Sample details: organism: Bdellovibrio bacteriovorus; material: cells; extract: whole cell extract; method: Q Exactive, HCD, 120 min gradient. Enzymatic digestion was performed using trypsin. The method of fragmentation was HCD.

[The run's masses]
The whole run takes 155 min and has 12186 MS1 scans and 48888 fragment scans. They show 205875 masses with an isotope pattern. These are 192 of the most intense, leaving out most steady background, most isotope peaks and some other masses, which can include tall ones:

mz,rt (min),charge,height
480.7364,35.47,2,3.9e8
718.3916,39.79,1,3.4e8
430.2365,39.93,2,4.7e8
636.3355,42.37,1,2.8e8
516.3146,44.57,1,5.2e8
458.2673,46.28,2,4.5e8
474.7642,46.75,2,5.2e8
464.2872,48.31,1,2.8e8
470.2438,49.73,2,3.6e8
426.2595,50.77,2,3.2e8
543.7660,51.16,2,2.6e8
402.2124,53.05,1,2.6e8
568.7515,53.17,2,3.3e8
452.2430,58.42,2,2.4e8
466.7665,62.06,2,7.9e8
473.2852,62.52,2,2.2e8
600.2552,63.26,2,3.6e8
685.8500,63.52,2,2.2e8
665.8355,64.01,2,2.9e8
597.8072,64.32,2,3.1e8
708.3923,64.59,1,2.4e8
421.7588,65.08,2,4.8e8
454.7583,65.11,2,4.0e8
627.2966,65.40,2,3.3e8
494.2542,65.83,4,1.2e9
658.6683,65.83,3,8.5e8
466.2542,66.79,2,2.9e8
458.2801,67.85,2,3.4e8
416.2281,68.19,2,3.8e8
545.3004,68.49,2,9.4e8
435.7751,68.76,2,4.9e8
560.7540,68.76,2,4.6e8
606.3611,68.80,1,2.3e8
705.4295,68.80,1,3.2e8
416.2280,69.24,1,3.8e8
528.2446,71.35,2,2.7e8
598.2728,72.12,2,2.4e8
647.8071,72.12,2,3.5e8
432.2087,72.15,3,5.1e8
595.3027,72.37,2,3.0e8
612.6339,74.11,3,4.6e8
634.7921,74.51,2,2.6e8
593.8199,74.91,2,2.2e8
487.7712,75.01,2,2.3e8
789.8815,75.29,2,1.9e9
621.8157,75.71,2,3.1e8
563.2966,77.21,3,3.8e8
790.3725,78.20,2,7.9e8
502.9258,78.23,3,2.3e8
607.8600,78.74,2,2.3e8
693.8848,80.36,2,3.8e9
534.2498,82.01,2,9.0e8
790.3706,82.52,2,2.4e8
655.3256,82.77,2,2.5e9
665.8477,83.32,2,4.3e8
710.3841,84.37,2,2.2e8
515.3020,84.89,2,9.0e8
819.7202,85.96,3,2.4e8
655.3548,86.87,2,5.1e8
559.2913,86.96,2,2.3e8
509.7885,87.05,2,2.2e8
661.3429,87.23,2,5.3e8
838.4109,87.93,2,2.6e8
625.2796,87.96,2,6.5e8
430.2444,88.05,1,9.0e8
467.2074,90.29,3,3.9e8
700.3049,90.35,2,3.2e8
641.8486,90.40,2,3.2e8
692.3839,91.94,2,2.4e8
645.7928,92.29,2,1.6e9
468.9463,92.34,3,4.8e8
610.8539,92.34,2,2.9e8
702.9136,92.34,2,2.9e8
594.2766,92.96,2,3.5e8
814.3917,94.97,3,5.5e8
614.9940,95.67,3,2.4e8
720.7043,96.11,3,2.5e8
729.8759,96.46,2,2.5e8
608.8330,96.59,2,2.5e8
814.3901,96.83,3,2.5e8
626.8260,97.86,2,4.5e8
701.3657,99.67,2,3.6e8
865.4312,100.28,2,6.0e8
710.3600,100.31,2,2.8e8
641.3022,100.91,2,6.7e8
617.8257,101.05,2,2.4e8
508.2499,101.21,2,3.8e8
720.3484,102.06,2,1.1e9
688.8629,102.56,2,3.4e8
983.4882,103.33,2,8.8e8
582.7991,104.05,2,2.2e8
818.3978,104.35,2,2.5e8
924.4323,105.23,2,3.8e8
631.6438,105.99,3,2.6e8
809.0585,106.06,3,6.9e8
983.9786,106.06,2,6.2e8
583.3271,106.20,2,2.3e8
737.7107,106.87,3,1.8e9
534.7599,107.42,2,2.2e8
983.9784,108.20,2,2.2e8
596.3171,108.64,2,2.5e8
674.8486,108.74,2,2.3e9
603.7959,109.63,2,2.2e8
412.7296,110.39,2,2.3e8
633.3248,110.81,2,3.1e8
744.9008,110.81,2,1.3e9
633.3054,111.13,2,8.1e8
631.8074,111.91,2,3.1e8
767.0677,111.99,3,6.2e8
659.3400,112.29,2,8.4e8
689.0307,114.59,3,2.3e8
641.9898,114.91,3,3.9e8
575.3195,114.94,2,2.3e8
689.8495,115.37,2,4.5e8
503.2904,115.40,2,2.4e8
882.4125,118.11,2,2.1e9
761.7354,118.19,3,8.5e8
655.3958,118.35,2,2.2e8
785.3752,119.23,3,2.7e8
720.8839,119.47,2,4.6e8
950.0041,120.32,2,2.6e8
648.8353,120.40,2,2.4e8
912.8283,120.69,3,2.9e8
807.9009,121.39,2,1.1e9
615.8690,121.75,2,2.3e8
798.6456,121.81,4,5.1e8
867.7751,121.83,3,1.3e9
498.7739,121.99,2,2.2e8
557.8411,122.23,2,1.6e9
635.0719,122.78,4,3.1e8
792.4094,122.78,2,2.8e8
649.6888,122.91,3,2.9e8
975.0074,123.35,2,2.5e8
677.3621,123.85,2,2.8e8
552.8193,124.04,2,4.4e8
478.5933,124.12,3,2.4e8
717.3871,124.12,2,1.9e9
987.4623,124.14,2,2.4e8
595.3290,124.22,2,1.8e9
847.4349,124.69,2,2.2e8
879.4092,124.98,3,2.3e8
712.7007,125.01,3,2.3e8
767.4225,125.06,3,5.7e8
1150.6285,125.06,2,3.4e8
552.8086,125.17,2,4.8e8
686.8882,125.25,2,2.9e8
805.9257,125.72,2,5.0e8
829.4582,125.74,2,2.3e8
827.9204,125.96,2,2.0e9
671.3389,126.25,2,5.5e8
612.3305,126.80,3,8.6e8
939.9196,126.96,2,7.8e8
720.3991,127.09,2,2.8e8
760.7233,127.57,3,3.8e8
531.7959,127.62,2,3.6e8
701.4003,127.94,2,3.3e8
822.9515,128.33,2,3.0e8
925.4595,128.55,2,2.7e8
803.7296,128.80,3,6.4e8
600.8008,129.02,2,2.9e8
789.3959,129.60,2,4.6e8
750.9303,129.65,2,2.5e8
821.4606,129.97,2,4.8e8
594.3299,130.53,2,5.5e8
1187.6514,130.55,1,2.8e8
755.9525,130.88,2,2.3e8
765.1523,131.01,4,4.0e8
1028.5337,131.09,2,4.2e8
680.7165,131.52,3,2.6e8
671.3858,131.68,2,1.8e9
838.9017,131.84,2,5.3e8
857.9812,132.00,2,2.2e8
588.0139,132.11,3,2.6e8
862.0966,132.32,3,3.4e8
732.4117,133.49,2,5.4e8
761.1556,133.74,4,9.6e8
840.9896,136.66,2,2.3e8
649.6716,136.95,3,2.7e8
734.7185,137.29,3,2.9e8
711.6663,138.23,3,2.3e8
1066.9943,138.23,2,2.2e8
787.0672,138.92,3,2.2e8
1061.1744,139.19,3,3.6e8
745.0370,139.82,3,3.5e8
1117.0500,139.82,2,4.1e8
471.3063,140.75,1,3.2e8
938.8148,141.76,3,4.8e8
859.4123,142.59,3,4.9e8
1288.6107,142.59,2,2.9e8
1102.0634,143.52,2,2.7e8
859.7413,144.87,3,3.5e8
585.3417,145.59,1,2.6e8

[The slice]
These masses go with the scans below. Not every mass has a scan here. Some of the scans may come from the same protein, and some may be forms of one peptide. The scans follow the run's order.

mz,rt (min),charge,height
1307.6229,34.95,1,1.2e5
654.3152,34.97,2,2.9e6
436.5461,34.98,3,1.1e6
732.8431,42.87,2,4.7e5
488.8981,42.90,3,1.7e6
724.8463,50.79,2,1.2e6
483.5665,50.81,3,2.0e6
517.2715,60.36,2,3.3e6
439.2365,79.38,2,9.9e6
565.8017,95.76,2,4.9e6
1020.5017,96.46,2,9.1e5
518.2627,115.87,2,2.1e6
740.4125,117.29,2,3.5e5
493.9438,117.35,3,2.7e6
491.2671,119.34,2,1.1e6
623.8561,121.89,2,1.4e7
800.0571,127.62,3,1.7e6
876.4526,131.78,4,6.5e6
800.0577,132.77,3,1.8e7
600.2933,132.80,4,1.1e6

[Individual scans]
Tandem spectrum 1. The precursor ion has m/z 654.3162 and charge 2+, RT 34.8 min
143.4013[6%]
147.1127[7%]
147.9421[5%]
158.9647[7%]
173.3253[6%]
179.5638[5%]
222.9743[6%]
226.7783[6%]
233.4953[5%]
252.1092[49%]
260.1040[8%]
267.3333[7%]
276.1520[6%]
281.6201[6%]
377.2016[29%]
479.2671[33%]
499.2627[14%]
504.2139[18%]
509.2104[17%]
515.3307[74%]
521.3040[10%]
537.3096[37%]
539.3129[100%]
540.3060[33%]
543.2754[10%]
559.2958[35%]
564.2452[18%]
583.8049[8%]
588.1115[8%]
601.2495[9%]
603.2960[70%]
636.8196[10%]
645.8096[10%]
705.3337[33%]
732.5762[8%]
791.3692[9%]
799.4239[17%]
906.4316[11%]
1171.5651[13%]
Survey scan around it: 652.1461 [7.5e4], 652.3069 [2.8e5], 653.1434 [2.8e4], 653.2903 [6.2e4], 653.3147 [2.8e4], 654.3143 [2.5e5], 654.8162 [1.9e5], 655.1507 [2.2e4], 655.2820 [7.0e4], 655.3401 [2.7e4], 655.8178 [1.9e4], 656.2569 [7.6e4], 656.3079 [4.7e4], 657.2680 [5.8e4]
Likeliest peptide: HNQEPVPETEK [99%]
Protein: Arginine--tRNA ligase (argS, Q6MLI2)
Ion assignments: {"147.1127": "y1+", "276.1520": "y2+", "377.2016": "y3+", "603.2960": "y5+", "799.4239": "y7+", "252.1092": "b2+", "509.2104": "b4+", "705.3337": "b6+", "645.8096": "p-NH3++"}

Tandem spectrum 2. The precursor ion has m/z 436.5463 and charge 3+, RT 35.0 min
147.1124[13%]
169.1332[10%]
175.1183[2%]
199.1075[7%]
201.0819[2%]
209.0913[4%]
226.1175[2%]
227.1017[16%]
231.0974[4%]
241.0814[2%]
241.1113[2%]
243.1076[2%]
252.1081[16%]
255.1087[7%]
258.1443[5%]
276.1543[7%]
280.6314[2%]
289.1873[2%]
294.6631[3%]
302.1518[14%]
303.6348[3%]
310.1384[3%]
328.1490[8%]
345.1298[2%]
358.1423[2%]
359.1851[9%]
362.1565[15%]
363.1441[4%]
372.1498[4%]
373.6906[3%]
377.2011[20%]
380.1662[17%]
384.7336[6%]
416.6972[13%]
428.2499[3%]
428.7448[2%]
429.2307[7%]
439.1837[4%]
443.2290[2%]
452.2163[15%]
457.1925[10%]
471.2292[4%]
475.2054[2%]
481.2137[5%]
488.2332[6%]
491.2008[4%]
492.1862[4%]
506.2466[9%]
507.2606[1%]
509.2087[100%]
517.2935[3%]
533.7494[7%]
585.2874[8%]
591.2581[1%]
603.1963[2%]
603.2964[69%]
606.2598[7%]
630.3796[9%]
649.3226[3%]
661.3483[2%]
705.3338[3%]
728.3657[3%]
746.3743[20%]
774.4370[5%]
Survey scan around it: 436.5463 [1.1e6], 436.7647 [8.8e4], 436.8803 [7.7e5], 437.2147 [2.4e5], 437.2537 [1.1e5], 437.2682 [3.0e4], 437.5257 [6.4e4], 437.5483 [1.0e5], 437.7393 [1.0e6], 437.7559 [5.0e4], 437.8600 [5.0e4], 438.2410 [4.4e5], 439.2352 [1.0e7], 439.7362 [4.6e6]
Same neutral mass as scan 1, at another charge and at about the same time. The peaks in common include that scan's b2+, b4+, b6+, y1+, y2+, y3+ and y5+.
Likeliest peptide: HNQEPVPETEK [99%]
Protein: Arginine--tRNA ligase (argS, Q6MLI2)
Ion assignments: {"147.1124": "y1+", "276.1543": "y2+", "377.2011": "y3+", "506.2466": "y4+", "603.2964": "y5+", "302.1518": "y5++", "252.1081": "b2+", "380.1662": "b3+", "509.2087": "b4+", "255.1087": "b4++", "606.2598": "b5+", "303.6348": "b5++", "705.3338": "b6+", "258.1443": "y2-H2O+", "488.2332": "y4-H2O+", "585.2874": "y5-H2O+", "362.1565": "b3-H2O+", "363.1441": "b3-NH3+", "491.2008": "b4-H2O+", "492.1862": "b4-NH3+", "481.2137": "a4+", "199.1075": "int EP-CO", "209.0913": "int EP-H2O", "227.1017": "int EP", "231.0974": "int ET", "243.1076": "int NQ", "310.1384": "int PET-H2O", "328.1490": "int PET", "372.1498": "int NQE", "457.1925": "int PETE"}

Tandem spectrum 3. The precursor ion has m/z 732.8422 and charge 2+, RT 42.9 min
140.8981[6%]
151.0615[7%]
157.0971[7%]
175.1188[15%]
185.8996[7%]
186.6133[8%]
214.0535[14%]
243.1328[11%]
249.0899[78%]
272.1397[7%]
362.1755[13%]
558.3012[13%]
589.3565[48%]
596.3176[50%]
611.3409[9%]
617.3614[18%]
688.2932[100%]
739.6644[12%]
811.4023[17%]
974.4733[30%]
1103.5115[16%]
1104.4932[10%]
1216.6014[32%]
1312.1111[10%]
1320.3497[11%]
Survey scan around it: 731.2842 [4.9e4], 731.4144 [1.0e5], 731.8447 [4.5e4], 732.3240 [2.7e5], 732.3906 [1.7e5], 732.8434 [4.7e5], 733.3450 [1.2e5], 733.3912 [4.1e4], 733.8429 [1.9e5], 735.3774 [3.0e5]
Likeliest peptide: TM[+15.9949]IEYSQPNTHK [90%]
Protein: Arginine--tRNA ligase (argS, Q6MLI2)
Ion assignments: {"596.3176": "y5+", "811.4023": "y7+", "974.4733": "y8+", "1103.5115": "y9+", "1216.6014": "y10+", "249.0899": "b2+", "362.1755": "b3+", "243.1328": "int IE"}

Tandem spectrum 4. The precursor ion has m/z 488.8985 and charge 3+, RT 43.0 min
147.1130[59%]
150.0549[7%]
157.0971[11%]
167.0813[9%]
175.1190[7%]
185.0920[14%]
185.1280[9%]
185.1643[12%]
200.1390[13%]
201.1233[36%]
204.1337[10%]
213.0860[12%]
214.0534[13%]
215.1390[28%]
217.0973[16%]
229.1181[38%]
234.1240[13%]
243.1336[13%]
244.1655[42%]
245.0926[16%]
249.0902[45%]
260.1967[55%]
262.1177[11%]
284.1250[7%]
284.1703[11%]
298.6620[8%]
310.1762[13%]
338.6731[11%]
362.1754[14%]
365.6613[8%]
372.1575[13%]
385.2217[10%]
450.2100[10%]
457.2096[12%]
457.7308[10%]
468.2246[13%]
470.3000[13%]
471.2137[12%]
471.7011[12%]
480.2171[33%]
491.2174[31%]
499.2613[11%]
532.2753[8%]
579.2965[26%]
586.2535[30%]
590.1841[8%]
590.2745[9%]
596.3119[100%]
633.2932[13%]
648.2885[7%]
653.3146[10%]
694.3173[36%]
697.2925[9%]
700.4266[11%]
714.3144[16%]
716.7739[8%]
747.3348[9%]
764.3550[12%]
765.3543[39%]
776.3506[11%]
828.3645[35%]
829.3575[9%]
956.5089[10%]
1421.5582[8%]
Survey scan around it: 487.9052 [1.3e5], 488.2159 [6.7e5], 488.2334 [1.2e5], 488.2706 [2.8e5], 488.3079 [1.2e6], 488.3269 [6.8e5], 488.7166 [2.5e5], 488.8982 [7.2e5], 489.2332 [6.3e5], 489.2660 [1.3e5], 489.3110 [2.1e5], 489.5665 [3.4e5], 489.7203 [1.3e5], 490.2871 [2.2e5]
Same neutral mass as scan 3, at another charge and at about the same time. The peaks in common include scan 3's b2+, b3+ and y5+.
Likeliest peptide: TM[+15.9949]IEYSQPNTHK [99%]
Protein: Arginine--tRNA ligase (argS, Q6MLI2)
Ion assignments: {"147.1130": "y1+", "284.1703": "y2+", "385.2217": "y3+", "499.2613": "y4+", "596.3119": "y5+", "298.6620": "y5++", "249.0902": "b2+", "362.1754": "b3+", "491.2174": "b4+", "579.2965": "y5-NH3+", "185.0920": "b2-CH4SO+", "450.2100": "int PNTH"}

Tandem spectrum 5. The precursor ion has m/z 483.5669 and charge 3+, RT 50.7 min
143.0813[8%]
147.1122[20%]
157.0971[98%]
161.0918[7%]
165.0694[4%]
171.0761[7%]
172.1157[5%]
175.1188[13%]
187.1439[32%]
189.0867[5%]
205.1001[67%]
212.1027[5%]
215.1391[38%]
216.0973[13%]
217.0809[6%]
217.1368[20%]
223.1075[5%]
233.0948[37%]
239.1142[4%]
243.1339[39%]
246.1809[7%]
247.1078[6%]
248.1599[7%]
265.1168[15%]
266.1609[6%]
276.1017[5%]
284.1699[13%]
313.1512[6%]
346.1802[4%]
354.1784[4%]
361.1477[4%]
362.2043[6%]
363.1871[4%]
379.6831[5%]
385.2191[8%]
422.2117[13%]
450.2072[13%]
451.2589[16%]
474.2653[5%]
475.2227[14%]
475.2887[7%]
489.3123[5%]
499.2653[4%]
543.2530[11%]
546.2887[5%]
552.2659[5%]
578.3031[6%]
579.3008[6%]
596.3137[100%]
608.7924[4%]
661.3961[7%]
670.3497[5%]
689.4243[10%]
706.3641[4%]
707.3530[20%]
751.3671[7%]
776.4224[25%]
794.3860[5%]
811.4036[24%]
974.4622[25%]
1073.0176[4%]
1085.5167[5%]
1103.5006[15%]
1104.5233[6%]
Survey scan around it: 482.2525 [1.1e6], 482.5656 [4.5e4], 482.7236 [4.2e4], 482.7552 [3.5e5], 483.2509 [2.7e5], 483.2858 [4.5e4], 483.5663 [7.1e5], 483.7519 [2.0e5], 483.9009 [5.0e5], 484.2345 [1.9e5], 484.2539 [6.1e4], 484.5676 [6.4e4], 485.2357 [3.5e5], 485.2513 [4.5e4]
Relative to scan 3, this peptide measures about 15.99 Da lighter. Recurring here: that scan's y5+, y7+, y8+ and y9+. Moved by the same mass: that scan's b2+ to 233.0948, b3+ to 346.1802.
Likeliest peptide: TMIEYSQPNTHK [99%]
Protein: Arginine--tRNA ligase (argS, Q6MLI2)
Ion assignments: {"147.1122": "y1+", "284.1699": "y2+", "385.2191": "y3+", "499.2653": "y4+", "596.3137": "y5+", "811.4036": "y7+", "974.4622": "y8+", "1103.5006": "y9+", "552.2659": "y9++", "608.7924": "y10++", "233.0948": "b2+", "346.1802": "b3+", "475.2227": "b4+", "266.1609": "y2-H2O+", "578.3031": "y5-H2O+", "706.3641": "y6-H2O+", "707.3530": "y6-NH3+", "354.1784": "y6-NH3++", "794.3860": "y7-NH3+", "1085.5167": "y9-H2O+", "543.2530": "y9-H2O++", "205.1001": "a2+", "212.1027": "int PN", "215.1391": "int IE-CO", "216.0973": "int SQ", "239.1142": "int TH", "243.1339": "int IE", "313.1512": "int SQP", "450.2072": "int PNTH"}

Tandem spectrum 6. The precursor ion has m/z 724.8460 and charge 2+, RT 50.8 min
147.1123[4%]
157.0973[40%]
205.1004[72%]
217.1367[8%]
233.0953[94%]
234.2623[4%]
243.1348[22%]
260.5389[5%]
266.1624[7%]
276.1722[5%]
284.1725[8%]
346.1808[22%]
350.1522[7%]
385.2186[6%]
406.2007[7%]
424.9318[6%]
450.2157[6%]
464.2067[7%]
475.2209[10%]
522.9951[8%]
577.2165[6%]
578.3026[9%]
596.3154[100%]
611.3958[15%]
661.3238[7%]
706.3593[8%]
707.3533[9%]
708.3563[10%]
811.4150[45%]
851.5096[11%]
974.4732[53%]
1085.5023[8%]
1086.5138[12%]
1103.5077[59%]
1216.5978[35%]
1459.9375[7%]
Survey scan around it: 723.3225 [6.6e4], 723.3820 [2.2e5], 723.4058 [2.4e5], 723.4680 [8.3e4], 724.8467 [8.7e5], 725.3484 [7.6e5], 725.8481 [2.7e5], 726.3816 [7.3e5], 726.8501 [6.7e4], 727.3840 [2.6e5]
The same neutral mass as scan 5, in a different charge state and at about the same time. Shared peaks include scan 5's b4+, y1+, y2+, y3+, y5+, y7+, y8+ and y9+.
Likeliest peptide: TMIEYSQPNTHK [99%]
Protein: Arginine--tRNA ligase (argS, Q6MLI2)
Ion assignments: {"147.1123": "y1+", "284.1725": "y2+", "385.2186": "y3+", "596.3154": "y5+", "811.4150": "y7+", "406.2007": "y7++", "974.4732": "y8+", "1103.5077": "y9+", "1216.5978": "y10+", "233.0953": "b2+", "346.1808": "b3+", "475.2209": "b4+", "266.1624": "y2-H2O+", "578.3026": "y5-H2O+", "706.3593": "y6-H2O+", "707.3533": "y6-NH3+", "1085.5023": "y9-H2O+", "205.1004": "a2+", "243.1348": "int IE"}

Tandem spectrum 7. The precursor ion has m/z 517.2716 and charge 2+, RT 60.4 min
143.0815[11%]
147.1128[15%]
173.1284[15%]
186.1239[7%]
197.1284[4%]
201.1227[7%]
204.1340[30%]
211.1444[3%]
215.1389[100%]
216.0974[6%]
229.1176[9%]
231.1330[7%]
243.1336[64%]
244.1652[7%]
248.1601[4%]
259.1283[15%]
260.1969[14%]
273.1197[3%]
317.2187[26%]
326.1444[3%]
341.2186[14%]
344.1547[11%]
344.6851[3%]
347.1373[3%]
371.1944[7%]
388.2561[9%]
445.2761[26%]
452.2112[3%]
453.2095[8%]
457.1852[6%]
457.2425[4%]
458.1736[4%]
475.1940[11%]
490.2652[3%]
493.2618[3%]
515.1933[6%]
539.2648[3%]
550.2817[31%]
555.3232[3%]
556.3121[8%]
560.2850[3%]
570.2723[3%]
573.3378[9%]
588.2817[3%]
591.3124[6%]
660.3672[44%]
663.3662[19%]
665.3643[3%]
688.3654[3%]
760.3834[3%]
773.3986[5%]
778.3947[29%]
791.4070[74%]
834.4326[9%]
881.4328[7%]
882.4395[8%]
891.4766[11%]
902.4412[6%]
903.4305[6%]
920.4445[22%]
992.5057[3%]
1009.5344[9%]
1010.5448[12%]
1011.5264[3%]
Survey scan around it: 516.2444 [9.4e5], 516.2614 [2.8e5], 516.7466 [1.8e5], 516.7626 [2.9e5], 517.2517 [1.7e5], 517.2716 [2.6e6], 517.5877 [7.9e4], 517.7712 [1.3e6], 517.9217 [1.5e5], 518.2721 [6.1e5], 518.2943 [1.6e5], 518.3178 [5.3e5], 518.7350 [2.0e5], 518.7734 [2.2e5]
Likeliest peptide: LEMSQGAIGK [99%]
Protein: Arginine--tRNA ligase (argS, Q6MLI2)
Ion assignments: {"147.1128": "y1+", "204.1340": "y2+", "317.2187": "y3+", "388.2561": "y4+", "445.2761": "y5+", "573.3378": "y6+", "660.3672": "y7+", "791.4070": "y8+", "920.4445": "y9+", "243.1336": "b2+", "186.1239": "y2-H2O+", "556.3121": "y6-NH3+", "773.3986": "y8-H2O+", "902.4412": "y9-H2O+", "903.4305": "y9-NH3+", "452.2112": "y9-NH3++", "215.1389": "a2+", "216.0974": "int SQ", "273.1197": "int SQG", "344.1547": "int SQGA", "347.1373": "int MSQ"}

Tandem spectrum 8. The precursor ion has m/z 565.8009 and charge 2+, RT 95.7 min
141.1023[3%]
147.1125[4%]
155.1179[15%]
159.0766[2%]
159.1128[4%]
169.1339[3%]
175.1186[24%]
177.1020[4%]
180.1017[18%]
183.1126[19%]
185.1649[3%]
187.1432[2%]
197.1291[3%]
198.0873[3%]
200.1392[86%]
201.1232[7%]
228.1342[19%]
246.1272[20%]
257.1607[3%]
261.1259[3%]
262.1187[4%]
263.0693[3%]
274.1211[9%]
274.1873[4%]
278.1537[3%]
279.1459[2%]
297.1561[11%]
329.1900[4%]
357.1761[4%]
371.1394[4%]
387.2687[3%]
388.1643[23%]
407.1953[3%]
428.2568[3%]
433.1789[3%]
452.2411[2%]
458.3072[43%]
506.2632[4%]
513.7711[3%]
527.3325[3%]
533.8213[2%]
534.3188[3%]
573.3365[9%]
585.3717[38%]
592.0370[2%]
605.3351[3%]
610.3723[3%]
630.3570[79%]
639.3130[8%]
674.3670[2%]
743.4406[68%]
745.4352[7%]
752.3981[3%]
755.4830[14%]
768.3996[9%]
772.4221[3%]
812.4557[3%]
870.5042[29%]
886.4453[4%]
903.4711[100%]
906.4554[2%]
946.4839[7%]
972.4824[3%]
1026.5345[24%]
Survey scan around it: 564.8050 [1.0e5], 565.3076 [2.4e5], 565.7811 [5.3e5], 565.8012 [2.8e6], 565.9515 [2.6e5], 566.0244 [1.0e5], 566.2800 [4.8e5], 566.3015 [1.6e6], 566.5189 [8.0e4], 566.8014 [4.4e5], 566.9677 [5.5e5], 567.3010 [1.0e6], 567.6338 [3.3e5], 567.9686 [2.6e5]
Likeliest peptide: NLC[+57.0215]LGDAIVR [99%]
Protein: Arginine--tRNA ligase (argS, Q6MLI2)
Ion assignments: {"175.1186": "y1+", "274.1873": "y2+", "387.2687": "y3+", "458.3072": "y4+", "573.3365": "y5+", "630.3570": "y6+", "743.4406": "y7+", "903.4711": "y8+", "452.2411": "y8++", "228.1342": "b2+", "388.1643": "b3+", "257.1607": "y2-NH3+", "886.4453": "y8-NH3+", "371.1394": "b3-NH3+", "200.1392": "a2+", "246.1272": "int LC[+57.0215]-CO", "274.1211": "int LC[+57.0215]", "357.1761": "int LGDA"}

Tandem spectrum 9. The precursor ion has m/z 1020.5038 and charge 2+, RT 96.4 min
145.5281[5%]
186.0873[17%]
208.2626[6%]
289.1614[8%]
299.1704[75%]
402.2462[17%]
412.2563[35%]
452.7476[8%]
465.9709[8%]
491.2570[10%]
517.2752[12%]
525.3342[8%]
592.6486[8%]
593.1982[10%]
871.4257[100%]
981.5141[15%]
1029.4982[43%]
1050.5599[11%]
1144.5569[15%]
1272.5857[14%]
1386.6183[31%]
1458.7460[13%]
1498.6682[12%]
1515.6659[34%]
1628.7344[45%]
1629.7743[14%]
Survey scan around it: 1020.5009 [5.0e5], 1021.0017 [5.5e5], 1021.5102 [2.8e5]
Likeliest peptide: ANLLLEDQNGTPQEDINR [99%]
Protein: Arginine--tRNA ligase (argS, Q6MLI2)
Ion assignments: {"289.1614": "y2+", "402.2462": "y3+", "517.2752": "y4+", "871.4257": "y7+", "1029.4982": "y9+", "1386.6183": "y12+", "1515.6659": "y13+", "1628.7344": "y14+", "186.0873": "b2+", "299.1704": "b3+", "412.2563": "b4+", "525.3342": "b5+"}

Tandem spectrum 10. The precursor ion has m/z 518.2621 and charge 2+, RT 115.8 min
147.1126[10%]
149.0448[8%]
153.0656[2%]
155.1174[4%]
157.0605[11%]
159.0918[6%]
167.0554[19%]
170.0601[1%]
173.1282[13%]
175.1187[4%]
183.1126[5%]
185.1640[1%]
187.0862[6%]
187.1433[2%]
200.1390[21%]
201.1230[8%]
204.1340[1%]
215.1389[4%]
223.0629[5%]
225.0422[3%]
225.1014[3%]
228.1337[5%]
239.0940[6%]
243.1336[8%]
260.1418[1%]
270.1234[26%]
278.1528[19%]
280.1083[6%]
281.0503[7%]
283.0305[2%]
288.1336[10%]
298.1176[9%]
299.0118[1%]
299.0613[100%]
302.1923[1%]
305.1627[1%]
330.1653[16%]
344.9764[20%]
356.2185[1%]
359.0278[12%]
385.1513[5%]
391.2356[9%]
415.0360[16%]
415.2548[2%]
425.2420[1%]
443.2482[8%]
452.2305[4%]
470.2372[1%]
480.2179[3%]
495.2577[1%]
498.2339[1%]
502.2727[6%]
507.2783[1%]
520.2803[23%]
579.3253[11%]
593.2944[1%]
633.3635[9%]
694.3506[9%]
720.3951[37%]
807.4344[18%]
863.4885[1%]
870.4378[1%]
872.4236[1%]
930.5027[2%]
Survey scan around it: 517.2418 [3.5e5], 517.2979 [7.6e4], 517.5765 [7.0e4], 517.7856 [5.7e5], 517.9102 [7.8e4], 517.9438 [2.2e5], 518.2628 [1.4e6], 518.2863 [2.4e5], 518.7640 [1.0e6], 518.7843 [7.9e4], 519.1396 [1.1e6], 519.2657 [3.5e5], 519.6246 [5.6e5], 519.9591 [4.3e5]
Likeliest peptide: EWSIELMK [99%]
Protein: Arginine--tRNA ligase (argS, Q6MLI2)
Ion assignments: {"147.1126": "y1+", "278.1528": "y2+", "391.2356": "y3+", "520.2803": "y4+", "633.3635": "y5+", "720.3951": "y6+", "260.1418": "y2-H2O+", "502.2727": "y4-H2O+", "298.1176": "b2-H2O+", "385.1513": "b3-H2O+", "498.2339": "b4-H2O+", "288.1336": "a2+", "330.1653": "int SIE", "356.2185": "int IEL", "443.2482": "int SIEL", "159.0918": "Imm-W"}

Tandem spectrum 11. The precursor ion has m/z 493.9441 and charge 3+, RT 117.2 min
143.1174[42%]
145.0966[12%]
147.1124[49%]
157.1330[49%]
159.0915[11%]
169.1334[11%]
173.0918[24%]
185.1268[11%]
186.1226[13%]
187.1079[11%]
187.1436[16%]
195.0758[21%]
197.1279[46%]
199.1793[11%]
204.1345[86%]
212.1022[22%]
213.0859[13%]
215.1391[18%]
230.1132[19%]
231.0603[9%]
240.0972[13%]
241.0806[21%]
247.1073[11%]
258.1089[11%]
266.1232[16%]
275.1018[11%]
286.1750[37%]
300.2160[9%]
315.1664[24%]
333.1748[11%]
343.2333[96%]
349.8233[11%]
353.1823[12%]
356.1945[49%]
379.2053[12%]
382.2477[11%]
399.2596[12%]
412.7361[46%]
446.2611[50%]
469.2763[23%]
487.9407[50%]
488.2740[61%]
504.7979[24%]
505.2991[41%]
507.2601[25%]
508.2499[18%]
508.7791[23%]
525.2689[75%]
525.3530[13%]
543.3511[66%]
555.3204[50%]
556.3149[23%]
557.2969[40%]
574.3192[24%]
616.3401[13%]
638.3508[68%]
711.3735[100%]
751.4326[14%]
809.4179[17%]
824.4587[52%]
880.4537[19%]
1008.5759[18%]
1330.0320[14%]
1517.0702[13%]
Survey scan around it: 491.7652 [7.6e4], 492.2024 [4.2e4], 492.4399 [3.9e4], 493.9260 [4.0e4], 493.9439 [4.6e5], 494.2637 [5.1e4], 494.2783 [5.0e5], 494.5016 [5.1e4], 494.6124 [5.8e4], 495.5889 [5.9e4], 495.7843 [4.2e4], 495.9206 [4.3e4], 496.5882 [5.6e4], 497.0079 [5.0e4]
Likeliest peptide: QELTAILHQLEGK [99%]
Protein: Arginine--tRNA ligase (argS, Q6MLI2)
Ion assignments: {"147.1124": "y1+", "204.1345": "y2+", "333.1748": "y3+", "446.2611": "y4+", "574.3192": "y5+", "711.3735": "y6+", "356.1945": "y6++", "824.4587": "y7+", "412.7361": "y7++", "469.2763": "y8++", "1008.5759": "y9+", "504.7979": "y9++", "555.3204": "y10++", "258.1089": "b2+", "186.1226": "y2-H2O+", "187.1079": "y2-NH3+", "315.1664": "y3-H2O+", "556.3149": "y5-H2O+", "557.2969": "y5-NH3+", "240.0972": "b2-H2O+", "241.0806": "b2-NH3+", "353.1823": "b3-H2O+", "525.2689": "b5-H2O+", "638.3508": "b6-H2O+", "751.4326": "b7-H2O+", "508.7791": "b9-H2O++", "230.1132": "a2+", "487.9407": "p-H2O+++", "488.2740": "p-NH3+++", "145.0966": "int TA-CO", "157.1330": "int AI-CO", "173.0918": "int TA", "185.1268": "int AI", "187.1436": "int LT-CO", "197.1279": "int LT-H2O", "215.1391": "int LT", "266.1232": "int HQ", "286.1750": "int LTA", "399.2596": "int LTAI", "508.2499": "int HQLE"}

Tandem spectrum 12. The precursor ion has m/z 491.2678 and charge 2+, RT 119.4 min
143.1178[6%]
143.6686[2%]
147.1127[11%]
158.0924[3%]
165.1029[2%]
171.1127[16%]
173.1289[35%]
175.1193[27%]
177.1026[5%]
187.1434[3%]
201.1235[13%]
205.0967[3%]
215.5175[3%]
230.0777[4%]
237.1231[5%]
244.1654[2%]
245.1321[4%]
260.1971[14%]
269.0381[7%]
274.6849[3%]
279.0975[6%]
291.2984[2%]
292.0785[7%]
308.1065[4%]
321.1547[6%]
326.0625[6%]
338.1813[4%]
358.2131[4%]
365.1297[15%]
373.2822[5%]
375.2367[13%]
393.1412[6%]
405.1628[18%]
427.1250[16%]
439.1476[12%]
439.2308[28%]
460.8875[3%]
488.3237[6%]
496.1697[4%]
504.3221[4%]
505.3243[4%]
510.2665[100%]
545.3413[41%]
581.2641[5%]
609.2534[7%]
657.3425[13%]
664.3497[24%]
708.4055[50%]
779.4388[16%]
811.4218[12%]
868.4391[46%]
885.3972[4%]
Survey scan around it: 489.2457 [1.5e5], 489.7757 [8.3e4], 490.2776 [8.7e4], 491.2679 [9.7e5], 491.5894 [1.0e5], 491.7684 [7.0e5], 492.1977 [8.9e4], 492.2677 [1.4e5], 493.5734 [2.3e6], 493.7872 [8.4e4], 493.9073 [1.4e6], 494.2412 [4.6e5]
Likeliest peptide: LGFC[+57.0215]MLLK [99%]
Protein: Arginine--tRNA ligase (argS, Q6MLI2)
Ion assignments: {"147.1127": "y1+", "260.1971": "y2+", "373.2822": "y3+", "504.3221": "y4+", "664.3497": "y5+", "811.4218": "y6+", "868.4391": "y7+", "171.1127": "b2+", "609.2534": "b5+", "143.1178": "a2+", "365.1297": "int GFC[+57.0215]", "405.1628": "int C[+57.0215]ML", "439.1476": "int FC[+57.0215]M", "496.1697": "int GFC[+57.0215]M"}

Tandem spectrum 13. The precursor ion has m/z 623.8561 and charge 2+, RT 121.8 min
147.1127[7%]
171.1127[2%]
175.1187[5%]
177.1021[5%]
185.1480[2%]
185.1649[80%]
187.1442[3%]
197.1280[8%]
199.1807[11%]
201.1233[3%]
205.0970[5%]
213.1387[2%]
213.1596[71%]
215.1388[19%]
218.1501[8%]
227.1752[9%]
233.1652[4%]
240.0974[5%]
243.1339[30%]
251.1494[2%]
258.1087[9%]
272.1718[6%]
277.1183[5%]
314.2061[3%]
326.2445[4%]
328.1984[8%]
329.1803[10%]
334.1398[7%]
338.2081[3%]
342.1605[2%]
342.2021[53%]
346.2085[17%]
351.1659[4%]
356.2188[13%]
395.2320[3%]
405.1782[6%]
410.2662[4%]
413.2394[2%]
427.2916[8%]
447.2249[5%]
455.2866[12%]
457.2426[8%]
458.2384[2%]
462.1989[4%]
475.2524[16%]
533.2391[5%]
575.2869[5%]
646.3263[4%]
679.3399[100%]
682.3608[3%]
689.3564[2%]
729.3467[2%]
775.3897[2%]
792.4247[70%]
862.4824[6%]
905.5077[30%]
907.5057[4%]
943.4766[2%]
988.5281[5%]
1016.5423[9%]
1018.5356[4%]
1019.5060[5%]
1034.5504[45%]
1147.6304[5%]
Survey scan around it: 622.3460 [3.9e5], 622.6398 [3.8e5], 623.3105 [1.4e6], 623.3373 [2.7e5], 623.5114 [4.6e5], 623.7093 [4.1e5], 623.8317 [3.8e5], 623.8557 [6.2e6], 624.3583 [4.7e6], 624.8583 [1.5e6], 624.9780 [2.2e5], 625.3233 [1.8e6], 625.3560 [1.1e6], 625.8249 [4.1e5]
Likeliest peptide: VLEILGFEQAK [99%]
Protein: Arginine--tRNA ligase (argS, Q6MLI2)
Ion assignments: {"147.1127": "y1+", "218.1501": "y2+", "346.2085": "y3+", "475.2524": "y4+", "679.3399": "y6+", "792.4247": "y7+", "905.5077": "y8+", "1034.5504": "y9+", "1147.6304": "y10+", "213.1596": "b2+", "342.2021": "b3+", "455.2866": "b4+", "201.1233": "y2-NH3+", "328.1984": "y3-H2O+", "329.1803": "y3-NH3+", "457.2426": "y4-H2O+", "1016.5423": "y9-H2O+", "185.1649": "a2+", "314.2061": "a3+", "427.2916": "a4+", "171.1127": "int LG", "177.1021": "int GF-CO", "199.1807": "int IL-CO", "205.0970": "int GF", "215.1388": "int LE-CO", "227.1752": "int IL", "240.0974": "int EQ-H2O", "243.1339": "int LE", "258.1087": "int EQ", "277.1183": "int FE", "334.1398": "int GFE", "338.2081": "int LEI-H2O", "356.2188": "int LEI", "405.1782": "int FEQ", "413.2394": "int EILG", "447.2249": "int LGFE", "462.1989": "int GFEQ"}

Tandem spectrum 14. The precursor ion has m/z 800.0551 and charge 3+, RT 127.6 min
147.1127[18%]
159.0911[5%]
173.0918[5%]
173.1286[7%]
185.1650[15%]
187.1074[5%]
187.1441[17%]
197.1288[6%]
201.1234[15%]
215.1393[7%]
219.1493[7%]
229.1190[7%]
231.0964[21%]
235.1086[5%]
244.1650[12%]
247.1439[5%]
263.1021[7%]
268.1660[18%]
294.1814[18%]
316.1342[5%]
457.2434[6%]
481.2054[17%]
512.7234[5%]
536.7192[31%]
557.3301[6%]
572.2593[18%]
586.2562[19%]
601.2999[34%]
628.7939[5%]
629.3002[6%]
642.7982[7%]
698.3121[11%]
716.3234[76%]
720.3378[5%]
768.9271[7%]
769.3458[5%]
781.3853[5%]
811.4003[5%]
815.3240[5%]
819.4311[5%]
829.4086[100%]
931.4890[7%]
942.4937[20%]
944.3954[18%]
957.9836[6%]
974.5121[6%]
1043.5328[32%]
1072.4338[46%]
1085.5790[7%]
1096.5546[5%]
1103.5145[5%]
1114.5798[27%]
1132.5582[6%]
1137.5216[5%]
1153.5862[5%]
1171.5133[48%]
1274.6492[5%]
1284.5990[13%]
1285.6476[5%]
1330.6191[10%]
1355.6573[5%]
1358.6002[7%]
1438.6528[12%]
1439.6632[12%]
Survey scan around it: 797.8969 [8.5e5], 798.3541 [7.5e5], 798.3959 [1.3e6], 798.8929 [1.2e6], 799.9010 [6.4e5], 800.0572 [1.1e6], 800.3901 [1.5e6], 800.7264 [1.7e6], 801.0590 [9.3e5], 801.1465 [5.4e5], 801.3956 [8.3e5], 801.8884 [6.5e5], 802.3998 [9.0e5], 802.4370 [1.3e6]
Likeliest peptide: FDEQTHGEQVLATILDGSYFK [99%]
Protein: Arginine--tRNA ligase (argS, Q6MLI2)
Ion assignments: {"147.1127": "y1+", "294.1814": "y2+", "457.2434": "y3+", "601.2999": "y5+", "716.3234": "y6+", "829.4086": "y7+", "942.4937": "y8+", "1043.5328": "y9+", "1114.5798": "y10+", "263.1021": "b2+", "815.3240": "b7+", "1072.4338": "b9+", "536.7192": "b9++", "1171.5133": "b10+", "586.2562": "b10++", "1284.5990": "b11+", "642.7982": "b11++", "698.3121": "y6-H2O+", "811.4003": "y7-H2O+", "1096.5546": "y10-H2O+", "1438.6528": "b13-H2O+", "1439.6632": "b13-NH3+", "720.3378": "b13-NH3++", "235.1086": "a2+", "173.0918": "int AT", "187.1441": "int TI-CO", "197.1288": "int TI-H2O", "201.1234": "int LD-CO", "215.1393": "int TI", "229.1190": "int LD"}

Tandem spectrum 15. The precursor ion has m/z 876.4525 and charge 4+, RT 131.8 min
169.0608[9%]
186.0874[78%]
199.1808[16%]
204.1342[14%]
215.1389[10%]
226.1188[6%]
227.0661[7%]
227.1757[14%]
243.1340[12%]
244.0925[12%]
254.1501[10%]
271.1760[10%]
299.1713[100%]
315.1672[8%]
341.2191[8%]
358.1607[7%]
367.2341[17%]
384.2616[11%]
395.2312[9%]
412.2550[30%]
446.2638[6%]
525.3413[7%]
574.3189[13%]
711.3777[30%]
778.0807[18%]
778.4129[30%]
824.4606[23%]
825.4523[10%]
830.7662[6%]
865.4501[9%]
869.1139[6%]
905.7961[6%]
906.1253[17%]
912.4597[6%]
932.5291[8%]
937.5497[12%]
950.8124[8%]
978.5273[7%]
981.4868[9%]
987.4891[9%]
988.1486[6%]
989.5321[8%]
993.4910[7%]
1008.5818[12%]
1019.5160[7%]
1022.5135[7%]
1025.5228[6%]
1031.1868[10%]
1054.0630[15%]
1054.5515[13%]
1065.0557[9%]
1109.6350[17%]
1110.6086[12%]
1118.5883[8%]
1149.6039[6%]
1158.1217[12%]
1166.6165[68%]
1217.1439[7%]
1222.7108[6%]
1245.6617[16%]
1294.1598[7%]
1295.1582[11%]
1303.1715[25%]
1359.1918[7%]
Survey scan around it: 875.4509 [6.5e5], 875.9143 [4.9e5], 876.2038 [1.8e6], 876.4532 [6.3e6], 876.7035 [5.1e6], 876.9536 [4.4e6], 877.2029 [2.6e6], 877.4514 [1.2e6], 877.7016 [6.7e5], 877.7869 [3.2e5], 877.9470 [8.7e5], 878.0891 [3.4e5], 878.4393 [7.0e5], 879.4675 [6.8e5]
Likeliest peptide: ANLLLEDQN[+0.9840]GTPQEDINRQELTAILHQLEGK as its M+1 isotope [90%]
Protein: Arginine--tRNA ligase (argS, Q6MLI2)
Ion assignments: {"204.1342": "y2+", "446.2638": "y4+", "574.3189": "y5+", "711.3777": "y6+", "824.4606": "y7+", "937.5497": "y8+", "1008.5818": "y9+", "1109.6350": "y10+", "1222.7108": "y11+", "989.5321": "y17++", "1054.0630": "y18++", "1166.6165": "y20++", "778.0807": "y20+++", "1217.1439": "y21++", "1245.6617": "y22++", "830.7662": "y22+++", "1303.1715": "y23++", "869.1139": "y23+++", "186.0874": "b2+", "299.1713": "b3+", "412.2550": "b4+", "525.3413": "b5+", "1019.5160": "b27+++", "315.1672": "y3-H2O+", "1294.1598": "y23-H2O++", "169.0608": "b2-NH3+", "395.2312": "b4-NH3+", "271.1760": "a3+", "384.2616": "a4+", "199.1808": "int LL-CO", "215.1389": "int LT", "226.1188": "int PQ", "227.1757": "int LL", "243.1340": "int LE", "244.0925": "int DQ", "341.2191": "int NLL", "358.1607": "int LED", "778.4129": "y20+++ 13C"}

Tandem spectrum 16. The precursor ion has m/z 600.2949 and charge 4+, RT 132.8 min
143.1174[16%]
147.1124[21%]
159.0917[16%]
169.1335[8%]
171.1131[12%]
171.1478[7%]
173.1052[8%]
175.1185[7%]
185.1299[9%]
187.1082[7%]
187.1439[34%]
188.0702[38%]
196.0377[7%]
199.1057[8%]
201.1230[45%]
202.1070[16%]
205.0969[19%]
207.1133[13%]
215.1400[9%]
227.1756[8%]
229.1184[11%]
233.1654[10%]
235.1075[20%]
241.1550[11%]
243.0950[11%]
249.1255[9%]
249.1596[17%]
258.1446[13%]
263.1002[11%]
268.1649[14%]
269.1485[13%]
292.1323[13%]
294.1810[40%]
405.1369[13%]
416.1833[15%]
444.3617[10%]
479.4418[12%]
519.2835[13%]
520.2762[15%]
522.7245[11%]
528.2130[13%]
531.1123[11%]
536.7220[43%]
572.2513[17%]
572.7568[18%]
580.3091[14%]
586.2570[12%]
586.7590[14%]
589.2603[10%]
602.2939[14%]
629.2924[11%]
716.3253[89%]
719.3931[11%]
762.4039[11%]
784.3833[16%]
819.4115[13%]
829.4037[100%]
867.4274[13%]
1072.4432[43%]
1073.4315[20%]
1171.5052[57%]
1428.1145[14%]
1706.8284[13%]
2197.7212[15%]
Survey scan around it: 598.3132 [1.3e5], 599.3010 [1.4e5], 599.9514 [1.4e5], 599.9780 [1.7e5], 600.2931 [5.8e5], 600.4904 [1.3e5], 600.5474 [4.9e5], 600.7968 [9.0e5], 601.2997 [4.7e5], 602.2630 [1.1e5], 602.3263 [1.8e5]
Same neutral mass as scan 14, at another charge, but 5 min later. Recurring here: that scan's b9+, b9++, b10+, b10++, y1+, y2+, y6+ and y7+.
Likeliest peptide: FDEQTHGEQVLATILDGSYFK [90%]
Protein: Arginine--tRNA ligase (argS, Q6MLI2)
Ion assignments: {"147.1124": "y1+", "294.1810": "y2+", "716.3253": "y6+", "829.4037": "y7+", "263.1002": "b2+", "1072.4432": "b9+", "536.7220": "b9++", "1171.5052": "b10+", "586.2570": "b10++", "719.3931": "y13-NH3++", "528.2130": "b9-NH3++", "235.1075": "a2+", "586.7590": "b10++ 13C"}

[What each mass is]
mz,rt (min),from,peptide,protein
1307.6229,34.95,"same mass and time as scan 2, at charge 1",HNQEPVPETEK,argS
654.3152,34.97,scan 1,HNQEPVPETEK,argS
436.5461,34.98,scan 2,HNQEPVPETEK,argS
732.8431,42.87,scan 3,TM[+15.9949]IEYSQPNTHK,argS
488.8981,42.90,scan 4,TM[+15.9949]IEYSQPNTHK,argS
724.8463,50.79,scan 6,TMIEYSQPNTHK,argS
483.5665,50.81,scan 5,TMIEYSQPNTHK,argS
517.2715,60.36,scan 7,LEMSQGAIGK,argS
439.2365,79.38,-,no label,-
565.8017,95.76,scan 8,NLC[+57.0215]LGDAIVR,argS
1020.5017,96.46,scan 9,ANLLLEDQNGTPQEDINR,argS
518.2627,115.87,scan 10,EWSIELMK,argS
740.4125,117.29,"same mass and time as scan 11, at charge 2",QELTAILHQLEGK,argS
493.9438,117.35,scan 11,QELTAILHQLEGK,argS
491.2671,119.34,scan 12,LGFC[+57.0215]MLLK,argS
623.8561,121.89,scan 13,VLEILGFEQAK,argS
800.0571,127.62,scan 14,FDEQTHGEQVLATILDGSYFK,argS
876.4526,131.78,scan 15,ANLLLEDQN[+0.9840]GTPQEDINRQELTAILHQLEGK as its M+1 isotope,argS
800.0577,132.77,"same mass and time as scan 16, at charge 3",FDEQTHGEQVLATILDGSYFK,argS
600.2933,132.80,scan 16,FDEQTHGEQVLATILDGSYFK,argS

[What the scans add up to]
- Scans 1, 2, 3, 4, 5, 6, 7, 8, 9, 10, 11, 12, 13, 14, 15 and 16: 11 peptides of Arginine--tRNA ligase (argS, Q6MLI2). These scans cover residues 90-110, 120-131, 140-149, 181-191, 202-232, 245-252, 288-297, 304-311 and 356-366 of its 580 residues.